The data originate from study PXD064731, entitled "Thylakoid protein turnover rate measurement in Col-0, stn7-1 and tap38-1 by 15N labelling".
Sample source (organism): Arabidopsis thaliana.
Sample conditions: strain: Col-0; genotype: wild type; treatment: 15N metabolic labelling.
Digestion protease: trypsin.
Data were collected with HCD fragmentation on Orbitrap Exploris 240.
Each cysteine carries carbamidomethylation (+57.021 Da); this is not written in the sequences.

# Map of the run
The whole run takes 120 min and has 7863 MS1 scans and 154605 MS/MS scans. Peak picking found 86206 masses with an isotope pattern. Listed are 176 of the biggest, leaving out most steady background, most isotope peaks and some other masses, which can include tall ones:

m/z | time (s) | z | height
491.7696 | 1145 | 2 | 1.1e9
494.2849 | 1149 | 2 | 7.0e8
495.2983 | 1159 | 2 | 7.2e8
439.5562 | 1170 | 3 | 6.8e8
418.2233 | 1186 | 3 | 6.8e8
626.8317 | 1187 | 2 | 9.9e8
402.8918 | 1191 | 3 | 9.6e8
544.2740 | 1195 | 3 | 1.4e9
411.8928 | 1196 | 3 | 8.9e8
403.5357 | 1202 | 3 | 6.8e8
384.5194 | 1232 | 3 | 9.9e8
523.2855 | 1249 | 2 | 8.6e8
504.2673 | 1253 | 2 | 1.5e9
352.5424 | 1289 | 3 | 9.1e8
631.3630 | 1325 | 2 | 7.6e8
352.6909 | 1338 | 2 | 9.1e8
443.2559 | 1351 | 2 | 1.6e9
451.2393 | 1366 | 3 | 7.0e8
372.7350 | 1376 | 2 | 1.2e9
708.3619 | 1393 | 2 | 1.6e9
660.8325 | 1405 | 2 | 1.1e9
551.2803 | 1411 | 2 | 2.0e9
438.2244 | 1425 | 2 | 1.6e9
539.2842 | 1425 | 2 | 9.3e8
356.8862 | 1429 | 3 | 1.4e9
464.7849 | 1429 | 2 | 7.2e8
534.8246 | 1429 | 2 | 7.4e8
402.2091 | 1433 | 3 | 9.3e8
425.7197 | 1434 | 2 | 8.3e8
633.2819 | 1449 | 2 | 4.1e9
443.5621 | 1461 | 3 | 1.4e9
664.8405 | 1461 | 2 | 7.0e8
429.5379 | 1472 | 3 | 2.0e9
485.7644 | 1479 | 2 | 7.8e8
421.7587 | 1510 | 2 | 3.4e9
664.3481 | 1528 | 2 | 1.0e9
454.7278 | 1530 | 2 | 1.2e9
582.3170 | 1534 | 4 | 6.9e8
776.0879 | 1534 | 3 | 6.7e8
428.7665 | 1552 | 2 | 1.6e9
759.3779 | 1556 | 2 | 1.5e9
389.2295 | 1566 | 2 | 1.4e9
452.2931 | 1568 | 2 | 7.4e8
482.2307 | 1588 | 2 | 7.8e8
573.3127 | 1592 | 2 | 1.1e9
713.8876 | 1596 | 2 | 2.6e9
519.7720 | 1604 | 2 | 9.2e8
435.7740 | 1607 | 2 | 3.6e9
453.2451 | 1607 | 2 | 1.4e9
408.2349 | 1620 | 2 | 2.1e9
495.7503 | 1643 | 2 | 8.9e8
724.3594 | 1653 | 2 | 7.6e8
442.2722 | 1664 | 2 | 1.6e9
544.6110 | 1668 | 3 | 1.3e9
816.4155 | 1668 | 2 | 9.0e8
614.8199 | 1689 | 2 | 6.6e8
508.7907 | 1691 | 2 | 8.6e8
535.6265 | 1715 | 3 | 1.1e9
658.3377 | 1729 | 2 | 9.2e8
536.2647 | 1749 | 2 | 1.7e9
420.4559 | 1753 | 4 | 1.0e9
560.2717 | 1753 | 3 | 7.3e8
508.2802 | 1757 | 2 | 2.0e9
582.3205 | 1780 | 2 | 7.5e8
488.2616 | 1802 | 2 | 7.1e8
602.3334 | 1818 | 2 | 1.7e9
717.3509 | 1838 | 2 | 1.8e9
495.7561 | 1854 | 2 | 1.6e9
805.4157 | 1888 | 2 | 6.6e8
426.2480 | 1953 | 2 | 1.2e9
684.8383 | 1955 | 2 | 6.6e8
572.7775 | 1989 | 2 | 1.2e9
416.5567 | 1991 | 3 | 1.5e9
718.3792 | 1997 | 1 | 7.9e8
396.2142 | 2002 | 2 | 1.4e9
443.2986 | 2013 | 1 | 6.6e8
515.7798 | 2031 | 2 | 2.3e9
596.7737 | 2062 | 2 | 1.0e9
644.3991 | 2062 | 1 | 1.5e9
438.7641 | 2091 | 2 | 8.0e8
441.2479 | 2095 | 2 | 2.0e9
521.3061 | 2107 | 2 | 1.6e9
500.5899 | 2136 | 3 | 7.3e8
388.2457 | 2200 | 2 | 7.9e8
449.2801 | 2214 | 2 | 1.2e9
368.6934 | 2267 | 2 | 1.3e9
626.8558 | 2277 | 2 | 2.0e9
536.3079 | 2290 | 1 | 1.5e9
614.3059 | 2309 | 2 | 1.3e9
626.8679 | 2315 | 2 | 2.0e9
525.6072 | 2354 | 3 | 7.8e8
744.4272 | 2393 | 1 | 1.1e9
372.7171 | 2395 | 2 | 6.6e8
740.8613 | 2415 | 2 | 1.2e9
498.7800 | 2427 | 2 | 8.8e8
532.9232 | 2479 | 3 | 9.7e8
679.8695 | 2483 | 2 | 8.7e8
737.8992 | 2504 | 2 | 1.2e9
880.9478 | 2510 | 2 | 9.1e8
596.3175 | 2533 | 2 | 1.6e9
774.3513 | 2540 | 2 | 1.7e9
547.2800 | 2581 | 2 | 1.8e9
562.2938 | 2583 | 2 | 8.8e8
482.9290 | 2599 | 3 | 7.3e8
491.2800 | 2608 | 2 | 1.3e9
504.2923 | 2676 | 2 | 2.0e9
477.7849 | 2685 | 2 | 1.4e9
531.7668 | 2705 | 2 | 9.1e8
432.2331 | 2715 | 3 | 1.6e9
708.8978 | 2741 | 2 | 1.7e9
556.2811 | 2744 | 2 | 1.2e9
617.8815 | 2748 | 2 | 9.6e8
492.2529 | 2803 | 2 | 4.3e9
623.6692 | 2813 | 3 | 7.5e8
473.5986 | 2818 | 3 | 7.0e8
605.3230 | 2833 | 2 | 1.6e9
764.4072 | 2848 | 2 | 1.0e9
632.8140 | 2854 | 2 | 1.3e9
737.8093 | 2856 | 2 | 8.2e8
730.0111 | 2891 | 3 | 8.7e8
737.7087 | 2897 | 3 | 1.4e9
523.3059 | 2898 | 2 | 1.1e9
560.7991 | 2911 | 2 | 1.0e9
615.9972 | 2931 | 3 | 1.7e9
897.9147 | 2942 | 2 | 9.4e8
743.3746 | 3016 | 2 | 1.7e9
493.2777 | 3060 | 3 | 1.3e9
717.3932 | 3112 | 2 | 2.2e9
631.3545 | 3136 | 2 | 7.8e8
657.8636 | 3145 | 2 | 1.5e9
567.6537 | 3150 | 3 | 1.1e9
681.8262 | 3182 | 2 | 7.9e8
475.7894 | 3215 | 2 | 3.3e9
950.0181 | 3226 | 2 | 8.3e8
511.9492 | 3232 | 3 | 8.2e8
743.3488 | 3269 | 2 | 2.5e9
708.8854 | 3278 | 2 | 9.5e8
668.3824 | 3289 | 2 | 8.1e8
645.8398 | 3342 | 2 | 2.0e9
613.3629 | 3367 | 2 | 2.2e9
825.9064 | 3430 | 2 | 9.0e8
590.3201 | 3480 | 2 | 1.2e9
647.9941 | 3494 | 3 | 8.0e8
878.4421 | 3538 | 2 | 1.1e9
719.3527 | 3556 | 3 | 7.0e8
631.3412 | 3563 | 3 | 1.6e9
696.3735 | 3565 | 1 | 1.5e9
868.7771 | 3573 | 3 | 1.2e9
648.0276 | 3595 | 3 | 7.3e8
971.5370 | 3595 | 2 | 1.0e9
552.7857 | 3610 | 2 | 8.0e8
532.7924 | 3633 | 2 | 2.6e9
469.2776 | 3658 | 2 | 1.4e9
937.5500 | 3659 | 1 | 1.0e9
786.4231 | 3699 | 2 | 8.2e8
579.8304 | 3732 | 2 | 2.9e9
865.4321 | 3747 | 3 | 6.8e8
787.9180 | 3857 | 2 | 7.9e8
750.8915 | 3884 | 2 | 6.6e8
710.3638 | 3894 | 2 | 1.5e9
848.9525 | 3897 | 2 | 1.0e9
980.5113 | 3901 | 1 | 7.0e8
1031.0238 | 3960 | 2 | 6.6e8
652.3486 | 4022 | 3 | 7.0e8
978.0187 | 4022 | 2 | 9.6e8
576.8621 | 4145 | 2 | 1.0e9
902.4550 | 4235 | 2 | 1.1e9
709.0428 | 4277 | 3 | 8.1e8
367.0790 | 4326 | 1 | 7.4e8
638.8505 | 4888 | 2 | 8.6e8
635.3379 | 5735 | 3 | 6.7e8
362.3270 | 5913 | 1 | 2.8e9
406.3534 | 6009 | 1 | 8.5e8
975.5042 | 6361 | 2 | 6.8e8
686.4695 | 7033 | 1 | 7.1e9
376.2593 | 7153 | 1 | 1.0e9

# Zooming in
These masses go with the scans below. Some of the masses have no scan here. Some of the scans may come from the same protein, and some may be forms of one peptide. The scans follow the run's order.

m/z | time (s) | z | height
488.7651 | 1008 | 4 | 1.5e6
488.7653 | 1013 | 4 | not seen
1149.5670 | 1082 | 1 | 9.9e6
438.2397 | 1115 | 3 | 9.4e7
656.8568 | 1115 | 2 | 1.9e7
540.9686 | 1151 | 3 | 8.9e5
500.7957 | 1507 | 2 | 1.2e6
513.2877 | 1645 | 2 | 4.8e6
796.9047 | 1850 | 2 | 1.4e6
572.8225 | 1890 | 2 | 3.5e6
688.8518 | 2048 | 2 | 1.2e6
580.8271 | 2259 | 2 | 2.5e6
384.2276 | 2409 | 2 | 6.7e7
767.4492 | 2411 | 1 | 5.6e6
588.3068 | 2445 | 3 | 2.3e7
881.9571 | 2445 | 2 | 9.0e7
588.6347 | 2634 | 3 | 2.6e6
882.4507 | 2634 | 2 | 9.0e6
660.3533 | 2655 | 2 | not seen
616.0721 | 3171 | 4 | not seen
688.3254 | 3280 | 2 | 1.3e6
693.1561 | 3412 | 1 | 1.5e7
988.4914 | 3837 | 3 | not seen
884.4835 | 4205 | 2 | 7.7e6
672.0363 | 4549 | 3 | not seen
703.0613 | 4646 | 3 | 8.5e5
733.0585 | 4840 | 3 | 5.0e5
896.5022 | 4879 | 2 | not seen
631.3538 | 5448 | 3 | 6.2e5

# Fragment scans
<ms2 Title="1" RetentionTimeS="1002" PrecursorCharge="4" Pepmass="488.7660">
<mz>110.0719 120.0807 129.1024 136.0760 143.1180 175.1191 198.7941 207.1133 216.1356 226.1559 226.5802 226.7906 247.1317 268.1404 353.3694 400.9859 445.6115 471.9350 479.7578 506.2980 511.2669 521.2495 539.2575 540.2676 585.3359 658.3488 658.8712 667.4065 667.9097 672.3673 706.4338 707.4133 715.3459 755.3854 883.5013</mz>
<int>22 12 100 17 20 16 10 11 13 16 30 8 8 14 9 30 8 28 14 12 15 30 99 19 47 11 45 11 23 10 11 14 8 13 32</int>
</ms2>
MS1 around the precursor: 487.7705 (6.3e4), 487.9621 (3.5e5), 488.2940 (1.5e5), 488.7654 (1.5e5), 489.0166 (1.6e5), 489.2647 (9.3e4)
Assignment: [Gln->pyro-Glu]-QRPSSPFASKPKEERPK
Assignment confidence: 90%
Annotation: y5 = 658.3488, y7 = 883.5013, y8^2 = 506.2980, y10^2 = 585.3359, y11^2 = 658.8712, y12^3 = 471.9350, b2 = 268.1404, b5 = 539.2575, y1-H2O = 129.1024, y2-H2O = 226.1559, b5-H2O = 521.2495, internal SK = 216.1356, F immonium = 120.0807

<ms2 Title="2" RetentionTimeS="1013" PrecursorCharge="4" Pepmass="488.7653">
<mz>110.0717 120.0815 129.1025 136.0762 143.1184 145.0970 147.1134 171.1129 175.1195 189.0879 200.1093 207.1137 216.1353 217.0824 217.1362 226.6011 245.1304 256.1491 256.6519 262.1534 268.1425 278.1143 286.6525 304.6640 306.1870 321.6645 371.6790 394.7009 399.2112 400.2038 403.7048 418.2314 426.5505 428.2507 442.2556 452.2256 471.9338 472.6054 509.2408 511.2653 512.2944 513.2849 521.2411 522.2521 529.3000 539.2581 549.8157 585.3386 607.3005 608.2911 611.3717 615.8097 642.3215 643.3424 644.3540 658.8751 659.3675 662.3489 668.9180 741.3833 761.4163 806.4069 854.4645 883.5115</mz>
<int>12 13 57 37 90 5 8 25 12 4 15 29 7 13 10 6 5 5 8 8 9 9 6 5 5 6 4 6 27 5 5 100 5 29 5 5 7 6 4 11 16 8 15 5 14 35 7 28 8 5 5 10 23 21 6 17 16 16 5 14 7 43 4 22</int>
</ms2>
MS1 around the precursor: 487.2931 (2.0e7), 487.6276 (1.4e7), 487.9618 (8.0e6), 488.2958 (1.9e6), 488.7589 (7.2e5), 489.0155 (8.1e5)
The same precursor as scan 1 and at about the same time. The peaks in common include that scan's b2, b5, y7, y10^2, y11^2 and y12^3.
Assignment: [Gln->pyro-Glu]-QRPSSPFASKPKEERPK
Assignment confidence: 99%
Annotation: y1 = 147.1134, y7 = 883.5115, y7^2 = 442.2556, y9^2 = 549.8157, y10^2 = 585.3386, y11^2 = 658.8751, y12^3 = 471.9338, b2 = 268.1425, b4 = 452.2256, b5 = 539.2581, y1-H2O = 129.1025, y4-H2O^2 = 256.1491, b5-H2O = 521.2411, a5 = 511.2653, F immonium = 120.0815
Probable co-eluting peptide: AVYNTPPSK, charge 2, m/z 488.76; its peaks: b2 = 171.1129, y4 = 428.2507, y5 = 529.3000, y6 = 643.3424, y7 = 806.4069

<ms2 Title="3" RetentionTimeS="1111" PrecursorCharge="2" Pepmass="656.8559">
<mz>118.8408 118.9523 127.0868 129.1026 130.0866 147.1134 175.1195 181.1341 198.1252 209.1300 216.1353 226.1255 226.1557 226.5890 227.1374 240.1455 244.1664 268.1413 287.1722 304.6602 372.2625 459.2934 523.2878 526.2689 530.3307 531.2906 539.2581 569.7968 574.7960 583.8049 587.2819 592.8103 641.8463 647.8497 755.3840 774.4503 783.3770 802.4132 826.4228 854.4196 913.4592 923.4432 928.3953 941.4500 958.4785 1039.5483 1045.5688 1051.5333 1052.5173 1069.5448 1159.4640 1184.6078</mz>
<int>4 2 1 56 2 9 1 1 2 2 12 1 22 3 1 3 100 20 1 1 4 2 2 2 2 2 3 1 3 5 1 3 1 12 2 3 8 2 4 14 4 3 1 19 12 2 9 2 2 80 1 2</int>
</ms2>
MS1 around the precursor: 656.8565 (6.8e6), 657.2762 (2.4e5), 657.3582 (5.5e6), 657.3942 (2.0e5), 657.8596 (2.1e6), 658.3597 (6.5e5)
Against scan 2, this peptide measures about 639.33 Da lighter. Recurring here: scan 2's b2, b5 and y1.
Assignment: [Gln->pyro-Glu]-QRPSSPFASKPK
Assignment confidence: 99%
Annotation: y1 = 147.1134, y2 = 244.1664, y3 = 372.2625, y4 = 459.2934, y5 = 530.3307, y7 = 774.4503, y10 = 1045.5688, y10^2 = 523.2878, b2 = 268.1413, b5 = 539.2581, b7 = 783.3770, b8 = 854.4196, b9 = 941.4500, b10 = 1069.5448, b11^2 = 583.8049, y1-H2O = 129.1026, y1-NH3 = 130.0866, y2-H2O = 226.1557, y2-NH3 = 227.1374, b9-H2O = 923.4432, b10-H2O = 1051.5333, b10-NH3 = 1052.5173, b10-H2O^2 = 526.2689, b11-H2O^2 = 574.7960, a2 = 240.1455, a7 = 755.3840, a8 = 826.4228, a9 = 913.4592, precursor-H2O^2 = 647.8497, internal SK-H2O = 198.1252, internal SK = 216.1353, internal ASK = 287.1722, internal PFASK = 531.2906, internal PSSPFA = 587.2819

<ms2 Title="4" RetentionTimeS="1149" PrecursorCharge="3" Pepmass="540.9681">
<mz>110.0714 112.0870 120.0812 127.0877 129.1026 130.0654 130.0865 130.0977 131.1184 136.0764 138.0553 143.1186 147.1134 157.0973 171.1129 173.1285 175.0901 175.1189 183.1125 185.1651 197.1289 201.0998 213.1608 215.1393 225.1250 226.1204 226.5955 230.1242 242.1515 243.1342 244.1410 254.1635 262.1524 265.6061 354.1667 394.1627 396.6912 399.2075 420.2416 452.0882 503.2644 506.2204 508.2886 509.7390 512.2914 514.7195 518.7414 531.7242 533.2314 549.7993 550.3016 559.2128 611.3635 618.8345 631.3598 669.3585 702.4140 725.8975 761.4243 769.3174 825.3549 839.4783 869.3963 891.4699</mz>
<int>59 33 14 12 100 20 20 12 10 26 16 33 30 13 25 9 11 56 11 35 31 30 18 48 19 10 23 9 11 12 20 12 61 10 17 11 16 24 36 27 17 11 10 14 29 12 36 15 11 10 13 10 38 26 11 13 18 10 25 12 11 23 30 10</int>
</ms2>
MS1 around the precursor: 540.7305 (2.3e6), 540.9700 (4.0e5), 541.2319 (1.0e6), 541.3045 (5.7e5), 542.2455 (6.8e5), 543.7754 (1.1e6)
Assignment: VALTHGPTNVKPQMK
Assignment confidence: 99%
Annotation: y1 = 147.1134, y4 = 503.2644, y5 = 631.3598, y10^2 = 550.3016, y11^2 = 618.8345, y12^2 = 669.3585, y13^2 = 725.8975, y14^2 = 761.4243, b2 = 171.1129, b9 = 891.4699, y1-H2O = 129.1026, y1-NH3 = 130.0865, a2 = 143.1186, H immonium = 110.0714

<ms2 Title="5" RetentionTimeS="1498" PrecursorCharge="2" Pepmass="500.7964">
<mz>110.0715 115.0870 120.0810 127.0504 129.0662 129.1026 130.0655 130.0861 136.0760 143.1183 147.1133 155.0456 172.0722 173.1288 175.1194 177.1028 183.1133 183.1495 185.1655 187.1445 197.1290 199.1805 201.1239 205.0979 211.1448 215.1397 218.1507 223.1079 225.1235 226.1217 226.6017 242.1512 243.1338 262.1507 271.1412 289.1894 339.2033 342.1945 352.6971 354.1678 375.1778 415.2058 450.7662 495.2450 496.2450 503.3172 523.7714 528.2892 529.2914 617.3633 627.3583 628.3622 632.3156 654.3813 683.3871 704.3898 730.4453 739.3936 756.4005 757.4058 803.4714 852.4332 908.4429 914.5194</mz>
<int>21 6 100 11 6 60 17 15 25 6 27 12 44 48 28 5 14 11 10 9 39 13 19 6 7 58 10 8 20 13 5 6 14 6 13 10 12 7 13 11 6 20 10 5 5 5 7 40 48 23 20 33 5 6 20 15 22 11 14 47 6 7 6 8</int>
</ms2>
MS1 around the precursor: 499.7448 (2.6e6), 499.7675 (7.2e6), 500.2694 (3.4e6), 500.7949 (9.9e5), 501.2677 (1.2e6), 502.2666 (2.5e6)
Assignment: GNVINTIAAK
Assignment confidence: 99%
Annotation: y1 = 147.1133, y2 = 218.1507, y3 = 289.1894, y5 = 503.3172, y6 = 617.3633, y7 = 730.4453, b2 = 172.0722, b3 = 271.1412, y1-H2O = 129.1026, y1-NH3 = 130.0861, y2-NH3 = 201.1239, b2-NH3 = 155.0456

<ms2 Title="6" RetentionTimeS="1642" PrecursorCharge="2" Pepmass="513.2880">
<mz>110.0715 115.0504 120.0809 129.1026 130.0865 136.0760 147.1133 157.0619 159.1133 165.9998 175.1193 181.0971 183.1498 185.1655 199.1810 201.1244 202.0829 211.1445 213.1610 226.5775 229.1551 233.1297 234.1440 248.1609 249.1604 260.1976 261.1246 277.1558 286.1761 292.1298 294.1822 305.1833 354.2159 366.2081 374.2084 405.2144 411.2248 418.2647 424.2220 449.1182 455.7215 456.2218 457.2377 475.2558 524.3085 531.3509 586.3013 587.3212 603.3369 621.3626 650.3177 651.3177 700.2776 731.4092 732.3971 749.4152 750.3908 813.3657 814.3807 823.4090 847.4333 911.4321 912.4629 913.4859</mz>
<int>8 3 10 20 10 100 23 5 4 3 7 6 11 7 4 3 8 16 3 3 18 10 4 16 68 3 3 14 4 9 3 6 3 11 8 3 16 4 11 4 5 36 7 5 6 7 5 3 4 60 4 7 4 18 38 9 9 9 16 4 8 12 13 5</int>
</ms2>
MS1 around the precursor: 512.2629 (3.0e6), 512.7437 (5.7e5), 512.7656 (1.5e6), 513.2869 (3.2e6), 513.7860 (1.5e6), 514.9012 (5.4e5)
Assignment: LYQPLYTK
Assignment confidence: 99%
Annotation: y1 = 147.1133, y2 = 248.1609, y3 = 411.2248, y4 = 524.3085, y5 = 621.3626, y6 = 749.4152, b2 = 277.1558, b3 = 405.2144, y1-H2O = 129.1026, y1-NH3 = 130.0865, y6-H2O = 731.4092, y6-NH3 = 732.3971, y6-H2O^2 = 366.2081, a2 = 249.1604, internal PL-CO = 183.1498, internal PL = 211.1445, internal YQ = 292.1298, internal PLY = 374.2084, internal PLYT = 475.2558, Y immonium = 136.0760

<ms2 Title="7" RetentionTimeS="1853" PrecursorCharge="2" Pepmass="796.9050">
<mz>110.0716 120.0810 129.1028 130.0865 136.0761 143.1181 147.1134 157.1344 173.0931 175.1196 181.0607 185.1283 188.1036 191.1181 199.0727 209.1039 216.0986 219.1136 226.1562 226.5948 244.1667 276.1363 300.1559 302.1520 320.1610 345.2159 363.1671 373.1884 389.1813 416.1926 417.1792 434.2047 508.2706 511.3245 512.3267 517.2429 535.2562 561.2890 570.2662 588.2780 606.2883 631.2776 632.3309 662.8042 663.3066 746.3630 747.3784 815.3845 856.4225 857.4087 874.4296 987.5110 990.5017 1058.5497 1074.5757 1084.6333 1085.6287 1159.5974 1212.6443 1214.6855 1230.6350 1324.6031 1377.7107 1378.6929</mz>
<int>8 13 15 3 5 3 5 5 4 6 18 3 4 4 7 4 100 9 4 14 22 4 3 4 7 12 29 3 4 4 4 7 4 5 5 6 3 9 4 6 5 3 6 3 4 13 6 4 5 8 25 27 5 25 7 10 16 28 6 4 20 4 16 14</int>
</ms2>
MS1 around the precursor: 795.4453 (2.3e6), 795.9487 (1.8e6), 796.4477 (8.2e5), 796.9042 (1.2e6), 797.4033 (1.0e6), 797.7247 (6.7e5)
Assignment: SQFATAIQNASETPK
Assignment confidence: 99%
Annotation: y1 = 147.1134, y2 = 244.1667, y3 = 345.2159, y5 = 561.2890, y6 = 632.3309, y7 = 746.3630, y8 = 874.4296, y9 = 987.5110, y10 = 1058.5497, y11 = 1159.5974, y12 = 1230.6350, y13 = 1377.7107, b2 = 216.0986, b3 = 363.1671, b4 = 434.2047, b5 = 535.2562, b6 = 606.2883, y1-H2O = 129.1028, y1-NH3 = 130.0865, y2-H2O = 226.1562, y8-H2O = 856.4225, y8-NH3 = 857.4087, b2-NH3 = 199.0727, b4-H2O = 416.1926, b4-NH3 = 417.1792, b5-H2O = 517.2429, b6-H2O = 588.2780, a2 = 188.1036, internal AI-CO = 157.1344, internal AT = 173.0931, internal AI = 185.1283, internal FA-CO = 191.1181, internal FA = 219.1136, internal QF = 276.1363, internal FAT-H2O = 302.1520, internal FAT = 320.1610, F immonium = 120.0810

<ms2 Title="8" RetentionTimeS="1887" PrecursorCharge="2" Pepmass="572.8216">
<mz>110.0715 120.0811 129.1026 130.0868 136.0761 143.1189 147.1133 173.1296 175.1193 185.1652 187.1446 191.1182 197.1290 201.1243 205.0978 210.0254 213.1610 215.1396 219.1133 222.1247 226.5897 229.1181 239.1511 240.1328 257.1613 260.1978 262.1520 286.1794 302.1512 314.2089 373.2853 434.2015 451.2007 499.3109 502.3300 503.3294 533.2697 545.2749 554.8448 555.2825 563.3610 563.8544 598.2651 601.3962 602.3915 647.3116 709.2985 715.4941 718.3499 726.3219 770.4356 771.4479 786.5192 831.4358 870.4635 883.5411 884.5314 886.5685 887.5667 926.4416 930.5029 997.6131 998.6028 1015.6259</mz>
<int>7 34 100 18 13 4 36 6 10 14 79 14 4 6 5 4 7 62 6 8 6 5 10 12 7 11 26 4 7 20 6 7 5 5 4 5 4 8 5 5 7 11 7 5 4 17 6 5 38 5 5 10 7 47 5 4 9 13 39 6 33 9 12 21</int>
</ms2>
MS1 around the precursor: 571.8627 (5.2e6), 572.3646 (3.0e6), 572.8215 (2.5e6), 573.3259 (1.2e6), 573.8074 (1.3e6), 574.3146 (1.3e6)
Assignment: TLVIANVGDSR
Assignment confidence: 99%
Annotation: y1 = 175.1193, y2 = 262.1520, y4 = 434.2015, y5 = 533.2697, y6 = 647.3116, y7 = 718.3499, y8 = 831.4358, y9 = 930.5029, b2 = 215.1396, b3 = 314.2089, b2-H2O = 197.1290, a2 = 187.1446

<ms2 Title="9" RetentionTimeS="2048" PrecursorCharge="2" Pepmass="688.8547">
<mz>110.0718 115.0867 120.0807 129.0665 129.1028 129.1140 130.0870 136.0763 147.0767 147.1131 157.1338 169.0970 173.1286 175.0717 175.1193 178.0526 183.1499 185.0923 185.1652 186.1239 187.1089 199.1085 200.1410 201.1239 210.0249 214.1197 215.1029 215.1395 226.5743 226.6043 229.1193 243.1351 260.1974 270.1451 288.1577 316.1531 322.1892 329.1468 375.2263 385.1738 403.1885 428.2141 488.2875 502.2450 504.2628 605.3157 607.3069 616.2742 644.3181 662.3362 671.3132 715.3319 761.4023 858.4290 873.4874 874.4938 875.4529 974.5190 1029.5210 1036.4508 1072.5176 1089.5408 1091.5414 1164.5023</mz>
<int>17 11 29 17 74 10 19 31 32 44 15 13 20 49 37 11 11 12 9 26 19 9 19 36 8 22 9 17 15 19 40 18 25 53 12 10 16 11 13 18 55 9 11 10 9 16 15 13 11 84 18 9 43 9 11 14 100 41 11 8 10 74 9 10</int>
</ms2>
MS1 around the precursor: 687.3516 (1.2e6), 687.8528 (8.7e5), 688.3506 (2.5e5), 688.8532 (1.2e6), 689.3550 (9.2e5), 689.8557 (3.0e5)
Assignment: SSIDVNVGTEDIK
Assignment confidence: 99%
Annotation: y1 = 147.1131, y2 = 260.1974, y3 = 375.2263, y4 = 504.2628, y5 = 605.3157, y6 = 662.3362, y7 = 761.4023, y8 = 875.4529, y9 = 974.5190, y10 = 1089.5408, b2 = 175.0717, b3 = 288.1577, b4 = 403.1885, b5 = 502.2450, y1-H2O = 129.1028, y1-NH3 = 130.0870, y6-H2O = 644.3181, y8-NH3 = 858.4290, y10-NH3 = 1072.5176, b3-H2O = 270.1451, b4-H2O = 385.1738, a2 = 147.0767, internal SI-CO = 173.1286, internal VN-CO = 186.1239, internal DV-CO = 187.1089, internal SI = 201.1239, internal VN = 214.1197, internal DV = 215.1029, internal ID = 229.1193, internal SID = 316.1531, internal DVN = 329.1468, internal DVNV = 428.2141

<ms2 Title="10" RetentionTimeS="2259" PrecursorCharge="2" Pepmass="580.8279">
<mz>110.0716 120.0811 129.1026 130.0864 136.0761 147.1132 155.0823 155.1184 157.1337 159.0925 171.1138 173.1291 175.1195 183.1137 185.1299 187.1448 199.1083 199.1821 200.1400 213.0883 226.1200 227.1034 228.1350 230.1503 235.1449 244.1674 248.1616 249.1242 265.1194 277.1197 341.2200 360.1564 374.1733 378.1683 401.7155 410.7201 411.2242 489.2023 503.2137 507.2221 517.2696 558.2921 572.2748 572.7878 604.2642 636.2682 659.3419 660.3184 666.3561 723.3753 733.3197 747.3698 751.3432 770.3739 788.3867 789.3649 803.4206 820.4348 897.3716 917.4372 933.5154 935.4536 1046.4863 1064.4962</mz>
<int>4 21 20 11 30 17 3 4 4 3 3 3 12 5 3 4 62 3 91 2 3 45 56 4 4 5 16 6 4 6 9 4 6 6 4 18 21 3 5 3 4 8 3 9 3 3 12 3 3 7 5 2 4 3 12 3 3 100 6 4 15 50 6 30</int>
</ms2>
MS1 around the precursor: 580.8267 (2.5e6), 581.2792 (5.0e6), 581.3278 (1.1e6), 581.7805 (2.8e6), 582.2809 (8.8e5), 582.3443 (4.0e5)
Assignment: NIIPGTYNIR
Assignment confidence: 99%
Annotation: y1 = 175.1195, y5 = 666.3561, y6 = 723.3753, y7 = 820.4348, y7^2 = 410.7201, y8 = 933.5154, b2 = 228.1350, b3 = 341.2200, y7-H2O^2 = 401.7155, a2 = 200.1400, internal PG = 155.0823, internal TY = 265.1194, Y immonium = 136.0761

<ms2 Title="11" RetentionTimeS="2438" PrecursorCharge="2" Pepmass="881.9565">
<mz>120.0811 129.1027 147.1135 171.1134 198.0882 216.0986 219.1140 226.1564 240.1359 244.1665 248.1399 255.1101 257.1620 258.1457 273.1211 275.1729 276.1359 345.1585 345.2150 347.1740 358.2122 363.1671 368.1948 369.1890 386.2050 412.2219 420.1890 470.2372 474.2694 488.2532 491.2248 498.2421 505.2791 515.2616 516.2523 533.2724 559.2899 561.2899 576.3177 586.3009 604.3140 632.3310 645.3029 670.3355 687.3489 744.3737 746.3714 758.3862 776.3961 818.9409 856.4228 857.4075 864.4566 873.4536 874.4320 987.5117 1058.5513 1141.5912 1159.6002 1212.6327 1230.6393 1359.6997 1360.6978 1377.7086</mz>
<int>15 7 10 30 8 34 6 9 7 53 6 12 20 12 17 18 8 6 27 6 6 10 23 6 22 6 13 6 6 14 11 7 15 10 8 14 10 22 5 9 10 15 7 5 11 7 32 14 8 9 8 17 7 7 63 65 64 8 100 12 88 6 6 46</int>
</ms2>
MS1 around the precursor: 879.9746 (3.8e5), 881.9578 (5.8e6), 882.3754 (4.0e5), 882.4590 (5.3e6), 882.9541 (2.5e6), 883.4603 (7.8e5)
Against scan 7, the neutral mass is about 170.10 Da heavier. Recurring here: scan 7's y6, y7, y8, y9, y10, y11, y12 and y13. Shifted by that mass: that scan's b2 to 386.2050 (b4 here), b3 to 533.2724 (b5 here), b4 to 604.3140 (b6 here), b6 to 776.3961 (b8 here).
Assignment: LGSQFATAIQNASETPK
Assignment confidence: 99%
Annotation: y1 = 147.1135, y2 = 244.1665, y3 = 345.2150, y5 = 561.2899, y6 = 632.3310, y7 = 746.3714, y8 = 874.4320, y9 = 987.5117, y10 = 1058.5513, y11 = 1159.6002, y12 = 1230.6393, y13 = 1377.7086, b2 = 171.1134, b3 = 258.1457, b4 = 386.2050, b5 = 533.2724, b6 = 604.3140, b8 = 776.3961, y1-H2O = 129.1027, y2-H2O = 226.1564, y8-H2O = 856.4228, y8-NH3 = 857.4075, y11-H2O = 1141.5912, y12-H2O = 1212.6327, y13-H2O = 1359.6997, b3-H2O = 240.1359, b4-H2O = 368.1948, b5-H2O = 515.2616, b5-NH3 = 516.2523, b6-H2O = 586.3009, b7-H2O = 687.3489, b8-H2O = 758.3862, a4 = 358.2122, a5 = 505.2791, a6 = 576.3177, internal SQ-H2O = 198.0882, internal SQ = 216.0986, internal FA = 219.1140, internal QF-CO = 248.1399, internal GSQ-H2O = 255.1101, internal GSQ = 273.1211, internal QF = 276.1359, internal SQF-H2O = 345.1585, internal QFA = 347.1740, internal SQF = 363.1671, internal GSQF = 420.1890, F immonium = 120.0811, y13-H2O M+1 = 1360.6978

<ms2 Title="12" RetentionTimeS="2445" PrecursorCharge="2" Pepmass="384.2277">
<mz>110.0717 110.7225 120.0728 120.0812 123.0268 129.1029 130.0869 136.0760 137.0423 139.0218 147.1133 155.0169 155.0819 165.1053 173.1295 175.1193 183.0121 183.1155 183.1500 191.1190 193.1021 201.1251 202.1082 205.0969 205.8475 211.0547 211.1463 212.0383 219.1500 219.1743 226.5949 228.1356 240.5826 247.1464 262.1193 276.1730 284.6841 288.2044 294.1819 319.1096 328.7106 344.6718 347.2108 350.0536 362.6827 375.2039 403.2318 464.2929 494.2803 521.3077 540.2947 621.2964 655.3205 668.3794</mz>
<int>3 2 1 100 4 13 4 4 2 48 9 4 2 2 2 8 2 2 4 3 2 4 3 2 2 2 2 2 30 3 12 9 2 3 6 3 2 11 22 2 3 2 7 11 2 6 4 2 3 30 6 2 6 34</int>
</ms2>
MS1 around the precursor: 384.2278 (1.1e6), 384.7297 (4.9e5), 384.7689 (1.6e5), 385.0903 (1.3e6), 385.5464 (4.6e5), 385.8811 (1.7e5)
Assignment: VFGGLFK
Assignment confidence: 98%
Annotation: y1 = 147.1133, y2 = 294.1819, y4 = 464.2929, y5 = 521.3077, y6 = 668.3794, b2 = 247.1464, y1-H2O = 129.1029, y1-NH3 = 130.0869, a2 = 219.1500, a3 = 276.1730, internal FG = 205.0969, internal GGL = 228.1356, internal FGG = 262.1193, internal FGGL = 375.2039, F immonium = 120.0812

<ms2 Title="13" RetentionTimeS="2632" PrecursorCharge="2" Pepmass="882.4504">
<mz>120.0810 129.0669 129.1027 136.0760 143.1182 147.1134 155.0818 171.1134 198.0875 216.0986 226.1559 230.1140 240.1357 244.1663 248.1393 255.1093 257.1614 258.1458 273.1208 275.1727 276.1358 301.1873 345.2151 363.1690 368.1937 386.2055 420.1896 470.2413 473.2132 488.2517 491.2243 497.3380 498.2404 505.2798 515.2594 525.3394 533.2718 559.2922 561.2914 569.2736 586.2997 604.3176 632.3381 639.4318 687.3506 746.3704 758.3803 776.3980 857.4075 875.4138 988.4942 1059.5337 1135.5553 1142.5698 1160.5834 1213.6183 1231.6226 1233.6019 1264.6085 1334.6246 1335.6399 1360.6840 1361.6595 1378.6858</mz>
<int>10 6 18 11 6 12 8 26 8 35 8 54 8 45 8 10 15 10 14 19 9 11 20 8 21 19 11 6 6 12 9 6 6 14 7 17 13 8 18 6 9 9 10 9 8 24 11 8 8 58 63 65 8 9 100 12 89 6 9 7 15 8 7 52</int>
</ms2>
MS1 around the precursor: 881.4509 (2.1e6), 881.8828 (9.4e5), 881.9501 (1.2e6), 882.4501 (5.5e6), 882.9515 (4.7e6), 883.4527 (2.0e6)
Relative to scan 11, this peptide measures about 0.99 Da heavier. The peaks in common include that scan's b5, b6, b8, y1, y2, y3, y5 and y7. Moved by the same mass: that scan's y8 to 875.4138, y9 to 988.4942, y10 to 1059.5337, y11 to 1160.5834, y12 to 1231.6226.
Assignment: LGSQFATAIQ[Deamidated]NASETPK
Assignment confidence: 98%
Annotation: y1 = 147.1134, y2 = 244.1663, y3 = 345.2151, y5 = 561.2914, y7 = 746.3704, y8 = 875.4138, y9 = 988.4942, y10 = 1059.5337, y11 = 1160.5834, y12 = 1231.6226, y13 = 1378.6858, b2 = 171.1134, b3 = 258.1458, b4 = 386.2055, b5 = 533.2718, b6 = 604.3176, b8 = 776.3980, y1-H2O = 129.1027, y2-H2O = 226.1559, y8-H2O = 857.4075, y11-H2O = 1142.5698, y12-H2O = 1213.6183, y13-H2O = 1360.6840, y13-NH3 = 1361.6595, b3-H2O = 240.1357, b4-H2O = 368.1937, b5-H2O = 515.2594, b6-H2O = 586.2997, b7-H2O = 687.3506, b8-H2O = 758.3803, a2 = 143.1182, a5 = 505.2798, internal SQ-H2O = 198.0875, internal SQ = 216.0986, internal QF-CO = 248.1393, internal GSQ-H2O = 255.1093, internal GSQ = 273.1208, internal QF = 276.1358, internal SQF = 363.1690, internal GSQF = 420.1896, F immonium = 120.0810

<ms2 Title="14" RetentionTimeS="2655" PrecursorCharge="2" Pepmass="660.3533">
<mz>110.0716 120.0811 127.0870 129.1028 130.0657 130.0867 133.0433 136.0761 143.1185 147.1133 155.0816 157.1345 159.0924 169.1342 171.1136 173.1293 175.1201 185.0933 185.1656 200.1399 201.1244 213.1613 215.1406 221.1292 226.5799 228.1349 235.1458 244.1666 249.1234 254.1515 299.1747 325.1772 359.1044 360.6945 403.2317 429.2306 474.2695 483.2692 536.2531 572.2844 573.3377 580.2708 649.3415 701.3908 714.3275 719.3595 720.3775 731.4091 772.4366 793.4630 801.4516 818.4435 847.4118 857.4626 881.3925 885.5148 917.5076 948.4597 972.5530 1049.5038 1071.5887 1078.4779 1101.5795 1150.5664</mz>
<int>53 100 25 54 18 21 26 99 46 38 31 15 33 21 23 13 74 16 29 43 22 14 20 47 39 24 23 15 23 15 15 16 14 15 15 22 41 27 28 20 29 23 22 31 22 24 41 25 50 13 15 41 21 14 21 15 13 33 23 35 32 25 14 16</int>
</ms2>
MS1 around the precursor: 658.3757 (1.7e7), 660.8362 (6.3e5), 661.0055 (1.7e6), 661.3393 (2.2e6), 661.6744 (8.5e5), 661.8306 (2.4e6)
Assignment: TFGPVSTADIVGR
Assignment confidence: 90%
Annotation: y1 = 175.1201, y7 = 731.4091, y8 = 818.4435, y9 = 917.5076, y11 = 1071.5887, b2 = 249.1234, a2 = 221.1292, F immonium = 120.0811
Probable co-eluting peptide: HGNVQLACESLAQVALDR, charge 3, m/z 661.00; its peaks: y3 = 403.2317, y4 = 474.2695, y5 = 573.3377, b6 = 649.3415, y7 = 772.4366, y8 = 885.5148, y9 = 972.5530

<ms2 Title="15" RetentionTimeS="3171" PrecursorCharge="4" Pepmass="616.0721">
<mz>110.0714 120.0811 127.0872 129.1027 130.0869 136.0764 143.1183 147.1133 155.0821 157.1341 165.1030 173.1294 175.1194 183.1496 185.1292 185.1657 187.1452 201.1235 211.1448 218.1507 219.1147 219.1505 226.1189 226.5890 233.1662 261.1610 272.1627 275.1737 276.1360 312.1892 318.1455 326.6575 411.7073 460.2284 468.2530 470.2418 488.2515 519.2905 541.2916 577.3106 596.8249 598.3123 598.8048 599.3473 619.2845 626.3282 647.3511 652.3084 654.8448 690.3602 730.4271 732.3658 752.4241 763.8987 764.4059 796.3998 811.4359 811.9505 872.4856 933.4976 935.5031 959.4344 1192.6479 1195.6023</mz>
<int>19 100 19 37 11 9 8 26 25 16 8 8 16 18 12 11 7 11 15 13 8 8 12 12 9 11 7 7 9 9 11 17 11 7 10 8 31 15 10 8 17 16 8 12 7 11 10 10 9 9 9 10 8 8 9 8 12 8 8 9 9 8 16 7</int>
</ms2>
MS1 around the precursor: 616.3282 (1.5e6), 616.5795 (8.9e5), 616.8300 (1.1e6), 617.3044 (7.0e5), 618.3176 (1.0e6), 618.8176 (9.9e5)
Assignment: KVDGHDLGLFAIFDGHLGHDVAK
Assignment confidence: 90%
Annotation: y1 = 147.1133, y2 = 218.1507, y6 = 626.3282, y9 = 933.4976, y11 = 1195.6023, y12^2 = 654.8448, y13^2 = 690.3602, y14^2 = 763.8987, b6 = 652.3084, b6^2 = 326.6575, b8^2 = 411.7073, b9 = 935.5031, b9^2 = 468.2530, b11^2 = 577.3106, y1-H2O = 129.1027, y1-NH3 = 130.0869, y2-NH3 = 201.1235, y15-H2O^2 = 811.4359, b2-NH3 = 211.1448, b6-NH3^2 = 318.1455, H immonium = 110.0714, F immonium = 120.0811, y14^2 M+1 = 764.4059

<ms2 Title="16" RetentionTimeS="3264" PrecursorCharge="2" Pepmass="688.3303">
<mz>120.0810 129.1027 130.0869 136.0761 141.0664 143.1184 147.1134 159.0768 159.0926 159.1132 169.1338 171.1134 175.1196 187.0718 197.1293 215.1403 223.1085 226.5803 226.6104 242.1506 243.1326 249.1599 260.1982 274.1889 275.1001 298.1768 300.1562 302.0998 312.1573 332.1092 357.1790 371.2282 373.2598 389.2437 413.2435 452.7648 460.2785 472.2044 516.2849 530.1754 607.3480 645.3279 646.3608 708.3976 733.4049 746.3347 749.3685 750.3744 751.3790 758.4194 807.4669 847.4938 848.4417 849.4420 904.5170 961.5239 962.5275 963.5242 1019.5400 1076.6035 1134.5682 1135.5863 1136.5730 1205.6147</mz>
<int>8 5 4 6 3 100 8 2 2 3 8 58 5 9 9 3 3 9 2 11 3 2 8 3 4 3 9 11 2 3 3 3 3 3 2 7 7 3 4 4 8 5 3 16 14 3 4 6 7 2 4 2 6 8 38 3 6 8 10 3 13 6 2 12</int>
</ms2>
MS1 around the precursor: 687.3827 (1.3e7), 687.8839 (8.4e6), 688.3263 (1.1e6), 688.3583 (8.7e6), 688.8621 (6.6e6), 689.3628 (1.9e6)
Assignment: [Gln->pyro-Glu]-QSTDDISCIVVR
Assignment confidence: 90%
Annotation: y1 = 175.1196, y2 = 274.1889, y3 = 373.2598, y6 = 733.4049, y8 = 961.5239, b5 = 530.1754
Probable co-eluting peptide: GLELLVSEGESIK, charge 2, m/z 687.38; its peaks: y1 = 147.1134, b2 = 171.1134, y2 = 260.1982, b3 = 300.1562, b4 = 413.2435, y7 = 749.3685, y8 = 848.4417

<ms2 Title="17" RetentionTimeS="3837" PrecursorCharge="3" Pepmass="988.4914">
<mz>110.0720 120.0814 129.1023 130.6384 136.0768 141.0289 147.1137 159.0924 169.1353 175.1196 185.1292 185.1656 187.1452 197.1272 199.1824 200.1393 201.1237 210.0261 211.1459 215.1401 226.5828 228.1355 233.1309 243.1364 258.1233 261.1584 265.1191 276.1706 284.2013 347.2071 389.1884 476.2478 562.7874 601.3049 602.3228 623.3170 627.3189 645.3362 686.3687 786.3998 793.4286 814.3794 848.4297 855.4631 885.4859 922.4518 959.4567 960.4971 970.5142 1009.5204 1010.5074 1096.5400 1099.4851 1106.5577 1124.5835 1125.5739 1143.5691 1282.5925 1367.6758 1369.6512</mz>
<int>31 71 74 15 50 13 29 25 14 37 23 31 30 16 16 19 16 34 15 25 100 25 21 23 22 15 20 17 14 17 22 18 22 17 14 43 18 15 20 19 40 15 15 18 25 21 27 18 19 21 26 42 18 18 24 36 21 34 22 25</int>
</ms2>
Assignment: EYSFKPSTLAIELNSGESSEAVFEATR with an M+1 precursor
Assignment confidence: 90%
Annotation: y1 = 175.1196, y2 = 276.1706, y3 = 347.2071, y4 = 476.2478, y5 = 623.3170, y7 = 793.4286, y8 = 922.4518, y10 = 1096.5400, y12 = 1282.5925, b10 = 1124.5835, b10^2 = 562.7874, b10-H2O = 1106.5577, a2 = 265.1191, F immonium = 120.0814, Y immonium = 136.0768

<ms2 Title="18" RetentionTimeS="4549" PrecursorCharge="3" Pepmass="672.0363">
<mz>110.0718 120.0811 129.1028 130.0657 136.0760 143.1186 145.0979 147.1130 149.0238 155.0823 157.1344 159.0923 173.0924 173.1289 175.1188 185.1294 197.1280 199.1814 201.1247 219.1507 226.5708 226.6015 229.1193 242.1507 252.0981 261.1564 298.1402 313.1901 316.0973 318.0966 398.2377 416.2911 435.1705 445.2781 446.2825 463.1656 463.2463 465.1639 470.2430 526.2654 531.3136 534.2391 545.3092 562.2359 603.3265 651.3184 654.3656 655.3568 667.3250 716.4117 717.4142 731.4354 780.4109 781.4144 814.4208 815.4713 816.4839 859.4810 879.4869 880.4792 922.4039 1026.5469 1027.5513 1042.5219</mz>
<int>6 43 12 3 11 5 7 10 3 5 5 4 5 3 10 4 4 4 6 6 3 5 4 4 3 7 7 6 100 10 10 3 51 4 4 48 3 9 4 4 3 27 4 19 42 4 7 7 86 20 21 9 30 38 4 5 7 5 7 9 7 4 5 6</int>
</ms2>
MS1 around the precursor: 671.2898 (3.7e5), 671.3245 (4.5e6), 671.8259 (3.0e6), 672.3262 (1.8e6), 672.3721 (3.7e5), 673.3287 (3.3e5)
Assignment: LDFSHITVELQTVDGLVK
Assignment confidence: 90%
Annotation: y1 = 147.1130, y4 = 416.2911, y5 = 531.3136, y7 = 731.4354, y8 = 859.4810, b2 = 229.1193, b7 = 814.4208, b9 = 1042.5219, y1-H2O = 129.1028, a2 = 201.1247, H immonium = 110.0718, F immonium = 120.0811

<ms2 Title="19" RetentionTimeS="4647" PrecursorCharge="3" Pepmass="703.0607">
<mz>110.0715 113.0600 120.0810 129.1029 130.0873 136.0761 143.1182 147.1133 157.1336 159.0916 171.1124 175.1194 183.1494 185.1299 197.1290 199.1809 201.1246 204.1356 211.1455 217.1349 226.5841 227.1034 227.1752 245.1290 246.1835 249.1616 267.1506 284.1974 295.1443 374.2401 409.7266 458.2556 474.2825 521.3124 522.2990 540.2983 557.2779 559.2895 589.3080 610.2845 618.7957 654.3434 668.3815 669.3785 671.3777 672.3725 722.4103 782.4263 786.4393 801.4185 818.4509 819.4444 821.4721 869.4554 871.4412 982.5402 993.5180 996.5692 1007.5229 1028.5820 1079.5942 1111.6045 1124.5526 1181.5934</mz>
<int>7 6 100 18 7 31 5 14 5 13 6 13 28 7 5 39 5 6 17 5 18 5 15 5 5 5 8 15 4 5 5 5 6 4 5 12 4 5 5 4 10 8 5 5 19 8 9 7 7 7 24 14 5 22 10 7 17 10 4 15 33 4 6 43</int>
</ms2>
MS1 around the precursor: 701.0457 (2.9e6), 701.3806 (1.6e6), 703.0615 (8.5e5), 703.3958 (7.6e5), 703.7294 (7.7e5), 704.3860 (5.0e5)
Assignment: SKIENVFPLPLSNFFQVK
Assignment confidence: 99%
Annotation: y1 = 147.1133, y2 = 246.1835, y3 = 374.2401, y4 = 521.3124, y5 = 668.3815, y6 = 782.4263, y7 = 869.4554, y8 = 982.5402, y9 = 1079.5942, y9^2 = 540.2983, b4 = 458.2556, b6 = 671.3777, b7 = 818.4509, b7^2 = 409.7266, b9 = 1028.5820, y1-H2O = 129.1029, y1-NH3 = 130.0873, b6-NH3 = 654.3434, b7-NH3 = 801.4185, internal PLSNF = 559.2895, F immonium = 120.0810

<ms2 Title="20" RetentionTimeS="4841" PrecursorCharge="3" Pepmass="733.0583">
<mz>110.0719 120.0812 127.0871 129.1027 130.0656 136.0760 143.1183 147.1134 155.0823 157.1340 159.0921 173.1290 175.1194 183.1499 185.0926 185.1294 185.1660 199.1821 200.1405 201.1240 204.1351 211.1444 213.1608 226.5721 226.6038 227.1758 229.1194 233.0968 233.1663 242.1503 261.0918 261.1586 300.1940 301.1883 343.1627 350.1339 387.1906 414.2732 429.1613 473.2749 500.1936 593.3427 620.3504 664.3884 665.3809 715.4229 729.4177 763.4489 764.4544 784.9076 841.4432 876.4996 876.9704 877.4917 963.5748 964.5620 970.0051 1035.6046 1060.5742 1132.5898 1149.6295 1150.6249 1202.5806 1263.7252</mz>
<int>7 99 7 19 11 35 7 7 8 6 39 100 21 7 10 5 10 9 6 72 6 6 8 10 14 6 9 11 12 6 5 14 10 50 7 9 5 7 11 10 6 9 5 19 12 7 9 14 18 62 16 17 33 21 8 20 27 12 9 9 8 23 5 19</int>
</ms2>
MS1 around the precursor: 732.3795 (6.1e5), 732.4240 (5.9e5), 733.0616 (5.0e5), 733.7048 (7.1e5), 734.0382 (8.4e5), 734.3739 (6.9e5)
Assignment: TVVLTDESSQFLFSDILPGK with an M+1 precursor
Assignment confidence: 90%
Annotation: y1 = 147.1134, y2 = 204.1351, y3 = 301.1883, y4 = 414.2732, y7 = 729.4177, b2 = 201.1240, b3 = 300.1940, y1-H2O = 129.1027, a2 = 173.1290, internal FSD = 350.1339, F immonium = 120.0812

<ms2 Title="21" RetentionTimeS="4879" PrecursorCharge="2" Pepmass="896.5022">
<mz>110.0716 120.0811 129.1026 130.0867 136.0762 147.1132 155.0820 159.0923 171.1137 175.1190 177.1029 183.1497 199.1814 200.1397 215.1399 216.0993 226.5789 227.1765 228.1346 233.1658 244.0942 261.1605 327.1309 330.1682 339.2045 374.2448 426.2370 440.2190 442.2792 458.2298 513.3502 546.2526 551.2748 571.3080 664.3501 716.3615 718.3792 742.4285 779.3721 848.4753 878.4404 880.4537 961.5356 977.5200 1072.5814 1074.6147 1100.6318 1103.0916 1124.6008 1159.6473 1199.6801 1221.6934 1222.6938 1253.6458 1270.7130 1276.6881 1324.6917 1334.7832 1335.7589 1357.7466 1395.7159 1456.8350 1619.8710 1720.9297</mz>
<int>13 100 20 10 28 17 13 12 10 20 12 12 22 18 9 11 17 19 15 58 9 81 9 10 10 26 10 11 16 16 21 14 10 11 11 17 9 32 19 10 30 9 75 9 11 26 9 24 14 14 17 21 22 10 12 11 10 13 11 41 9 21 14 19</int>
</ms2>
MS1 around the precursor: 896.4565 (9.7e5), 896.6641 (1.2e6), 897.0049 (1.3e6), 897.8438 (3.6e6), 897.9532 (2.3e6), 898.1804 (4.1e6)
Assignment: GASELLFLPAYVDVAVK
Assignment confidence: 90%
Annotation: y1 = 147.1132, y9 = 961.5356, y10 = 1074.6147, y11 = 1221.6934, y12 = 1334.7832, b3 = 216.0993, b5 = 458.2298, b6 = 571.3080, b7 = 718.3792, y1-H2O = 129.1026, y1-NH3 = 130.0867, b4-H2O = 327.1309, b5-H2O = 440.2190, internal SEL = 330.1682, internal LLF = 374.2448, F immonium = 120.0811, Y immonium = 136.0762, y11 M+1 = 1222.6938

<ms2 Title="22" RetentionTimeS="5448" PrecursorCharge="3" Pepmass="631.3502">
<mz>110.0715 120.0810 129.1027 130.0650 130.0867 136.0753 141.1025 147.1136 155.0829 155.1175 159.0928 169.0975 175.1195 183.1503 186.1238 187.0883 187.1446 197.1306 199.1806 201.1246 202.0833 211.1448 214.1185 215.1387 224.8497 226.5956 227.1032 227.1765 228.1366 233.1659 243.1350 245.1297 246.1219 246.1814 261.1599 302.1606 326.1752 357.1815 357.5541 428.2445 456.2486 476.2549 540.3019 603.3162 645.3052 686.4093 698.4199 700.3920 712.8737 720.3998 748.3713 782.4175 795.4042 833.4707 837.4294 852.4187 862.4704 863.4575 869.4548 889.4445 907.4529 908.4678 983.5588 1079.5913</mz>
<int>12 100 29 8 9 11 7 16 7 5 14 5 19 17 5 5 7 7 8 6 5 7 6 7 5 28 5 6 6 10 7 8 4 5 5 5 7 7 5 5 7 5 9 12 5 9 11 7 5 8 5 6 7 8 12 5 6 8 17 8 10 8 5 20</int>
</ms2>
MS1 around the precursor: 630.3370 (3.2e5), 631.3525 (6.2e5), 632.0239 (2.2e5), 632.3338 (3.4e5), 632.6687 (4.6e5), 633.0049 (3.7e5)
Against scan 19, this peptide measures about 215.13 Da lighter. Recurring here: that scan's y1, y2, y6, y7, y9 and y9^2. Shifted by that mass: that scan's b6 to 456.2486 (b4 here), b7 to 603.3162 (b5 here).
Assignment: IENVFPLPLSNFFQVK
Assignment confidence: 99%
Annotation: y1 = 147.1136, y2 = 246.1814, y4^2 = 261.1599, y6 = 782.4175, y7 = 869.4548, y9 = 1079.5913, y9^2 = 540.3019, b2 = 243.1350, b3 = 357.1815, b4 = 456.2486, b5 = 603.3162, y1-H2O = 129.1027, y1-NH3 = 130.0867, y5-NH3^2 = 326.1752, y7-NH3 = 852.4187, a2 = 215.1387, F immonium = 120.0810

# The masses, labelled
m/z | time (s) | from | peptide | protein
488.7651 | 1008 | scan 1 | [Gln->pyro-Glu]-QRPSSPFASKPKEERPK | PTAC16
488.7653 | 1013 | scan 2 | [Gln->pyro-Glu]-QRPSSPFASKPKEERPK | PTAC16
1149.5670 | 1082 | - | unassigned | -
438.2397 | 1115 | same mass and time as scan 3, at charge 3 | [Gln->pyro-Glu]-QRPSSPFASKPK | PTAC16
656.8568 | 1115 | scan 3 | [Gln->pyro-Glu]-QRPSSPFASKPK | PTAC16
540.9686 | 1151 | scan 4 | VALTHGPTNVKPQMK | hypothetical protein (A0A7G2EWY5)
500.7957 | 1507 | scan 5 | GNVINTIAAK | hypothetical protein (A0A7G2EWY5)
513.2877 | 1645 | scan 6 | LYQPLYTK | NAP1;2
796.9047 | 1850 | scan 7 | SQFATAIQNASETPK | PTAC16
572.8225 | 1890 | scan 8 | TLVIANVGDSR | PPC3-1.2
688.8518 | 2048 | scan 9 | SSIDVNVGTEDIK | hypothetical protein (A0A7G2EWY5)
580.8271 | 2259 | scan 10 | NIIPGTYNIR | hypothetical protein (A0A7G2EWY5)
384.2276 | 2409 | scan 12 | VFGGLFK | PTAC16
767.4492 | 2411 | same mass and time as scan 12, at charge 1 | VFGGLFK | PTAC16
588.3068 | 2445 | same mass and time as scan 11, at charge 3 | LGSQFATAIQNASETPK | PTAC16
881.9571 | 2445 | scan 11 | LGSQFATAIQNASETPK | PTAC16
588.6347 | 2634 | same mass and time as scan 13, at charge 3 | LGSQFATAIQ[Deamidated]NASETPK | PTAC16
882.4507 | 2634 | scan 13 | LGSQFATAIQ[Deamidated]NASETPK | PTAC16
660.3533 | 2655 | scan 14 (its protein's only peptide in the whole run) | TFGPVSTADIVGR | IMP1B (rests on one peptide)
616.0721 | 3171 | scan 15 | KVDGHDLGLFAIFDGHLGHDVAK | PPC3-1.2
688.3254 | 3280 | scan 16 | [Gln->pyro-Glu]-QSTDDISCIVVR | a variant or close relative of PPC3-1.2
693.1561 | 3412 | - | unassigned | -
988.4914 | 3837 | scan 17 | EYSFKPSTLAIELNSGESSEAVFEATR with an M+1 precursor | hypothetical protein (A0A7G2EWY5)
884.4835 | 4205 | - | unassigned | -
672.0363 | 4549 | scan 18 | LDFSHITVELQTVDGLVK | hypothetical protein (A0A7G2EWY5)
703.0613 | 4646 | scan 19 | SKIENVFPLPLSNFFQVK | hypothetical protein (A0A7G2EWY5)
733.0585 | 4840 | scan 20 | TVVLTDESSQFLFSDILPGK with an M+1 precursor | hypothetical protein (A0A7G2EWY5)
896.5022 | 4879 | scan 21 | GASELLFLPAYVDVAVK | hypothetical protein (A0A7G2EWY5)
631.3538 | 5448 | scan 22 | IENVFPLPLSNFFQVK | hypothetical protein (A0A7G2EWY5)

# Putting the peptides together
- Scans 1, 2, 3, 7, 11, 12 and 13: 5 peptides of Protein PLASTID TRANSCRIPTIONALLY ACTIVE 16, chloroplastic (PTAC16, Q9STF2). These scans cover residues 430-446, 470-486 and 495-501 of its 510 residues.
- Scans 4, 5, 9, 10, 17, 18, 19, 20, 21 and 22: 10 peptides of hypothetical protein (AT9943_LOCUS14298, A0A7G2EWY5). These scans cover residues 86-103, 217-226, 461-475, 503-519, 563-582, 606-618, 732-741, 946-972 and 1101-1118 of its 1230 residues.
- Scans 8, 15 and 16: 3 peptides of Probable protein phosphatase 2C 20 (PPC3-1.2, Q9SIU8) or of its close relatives.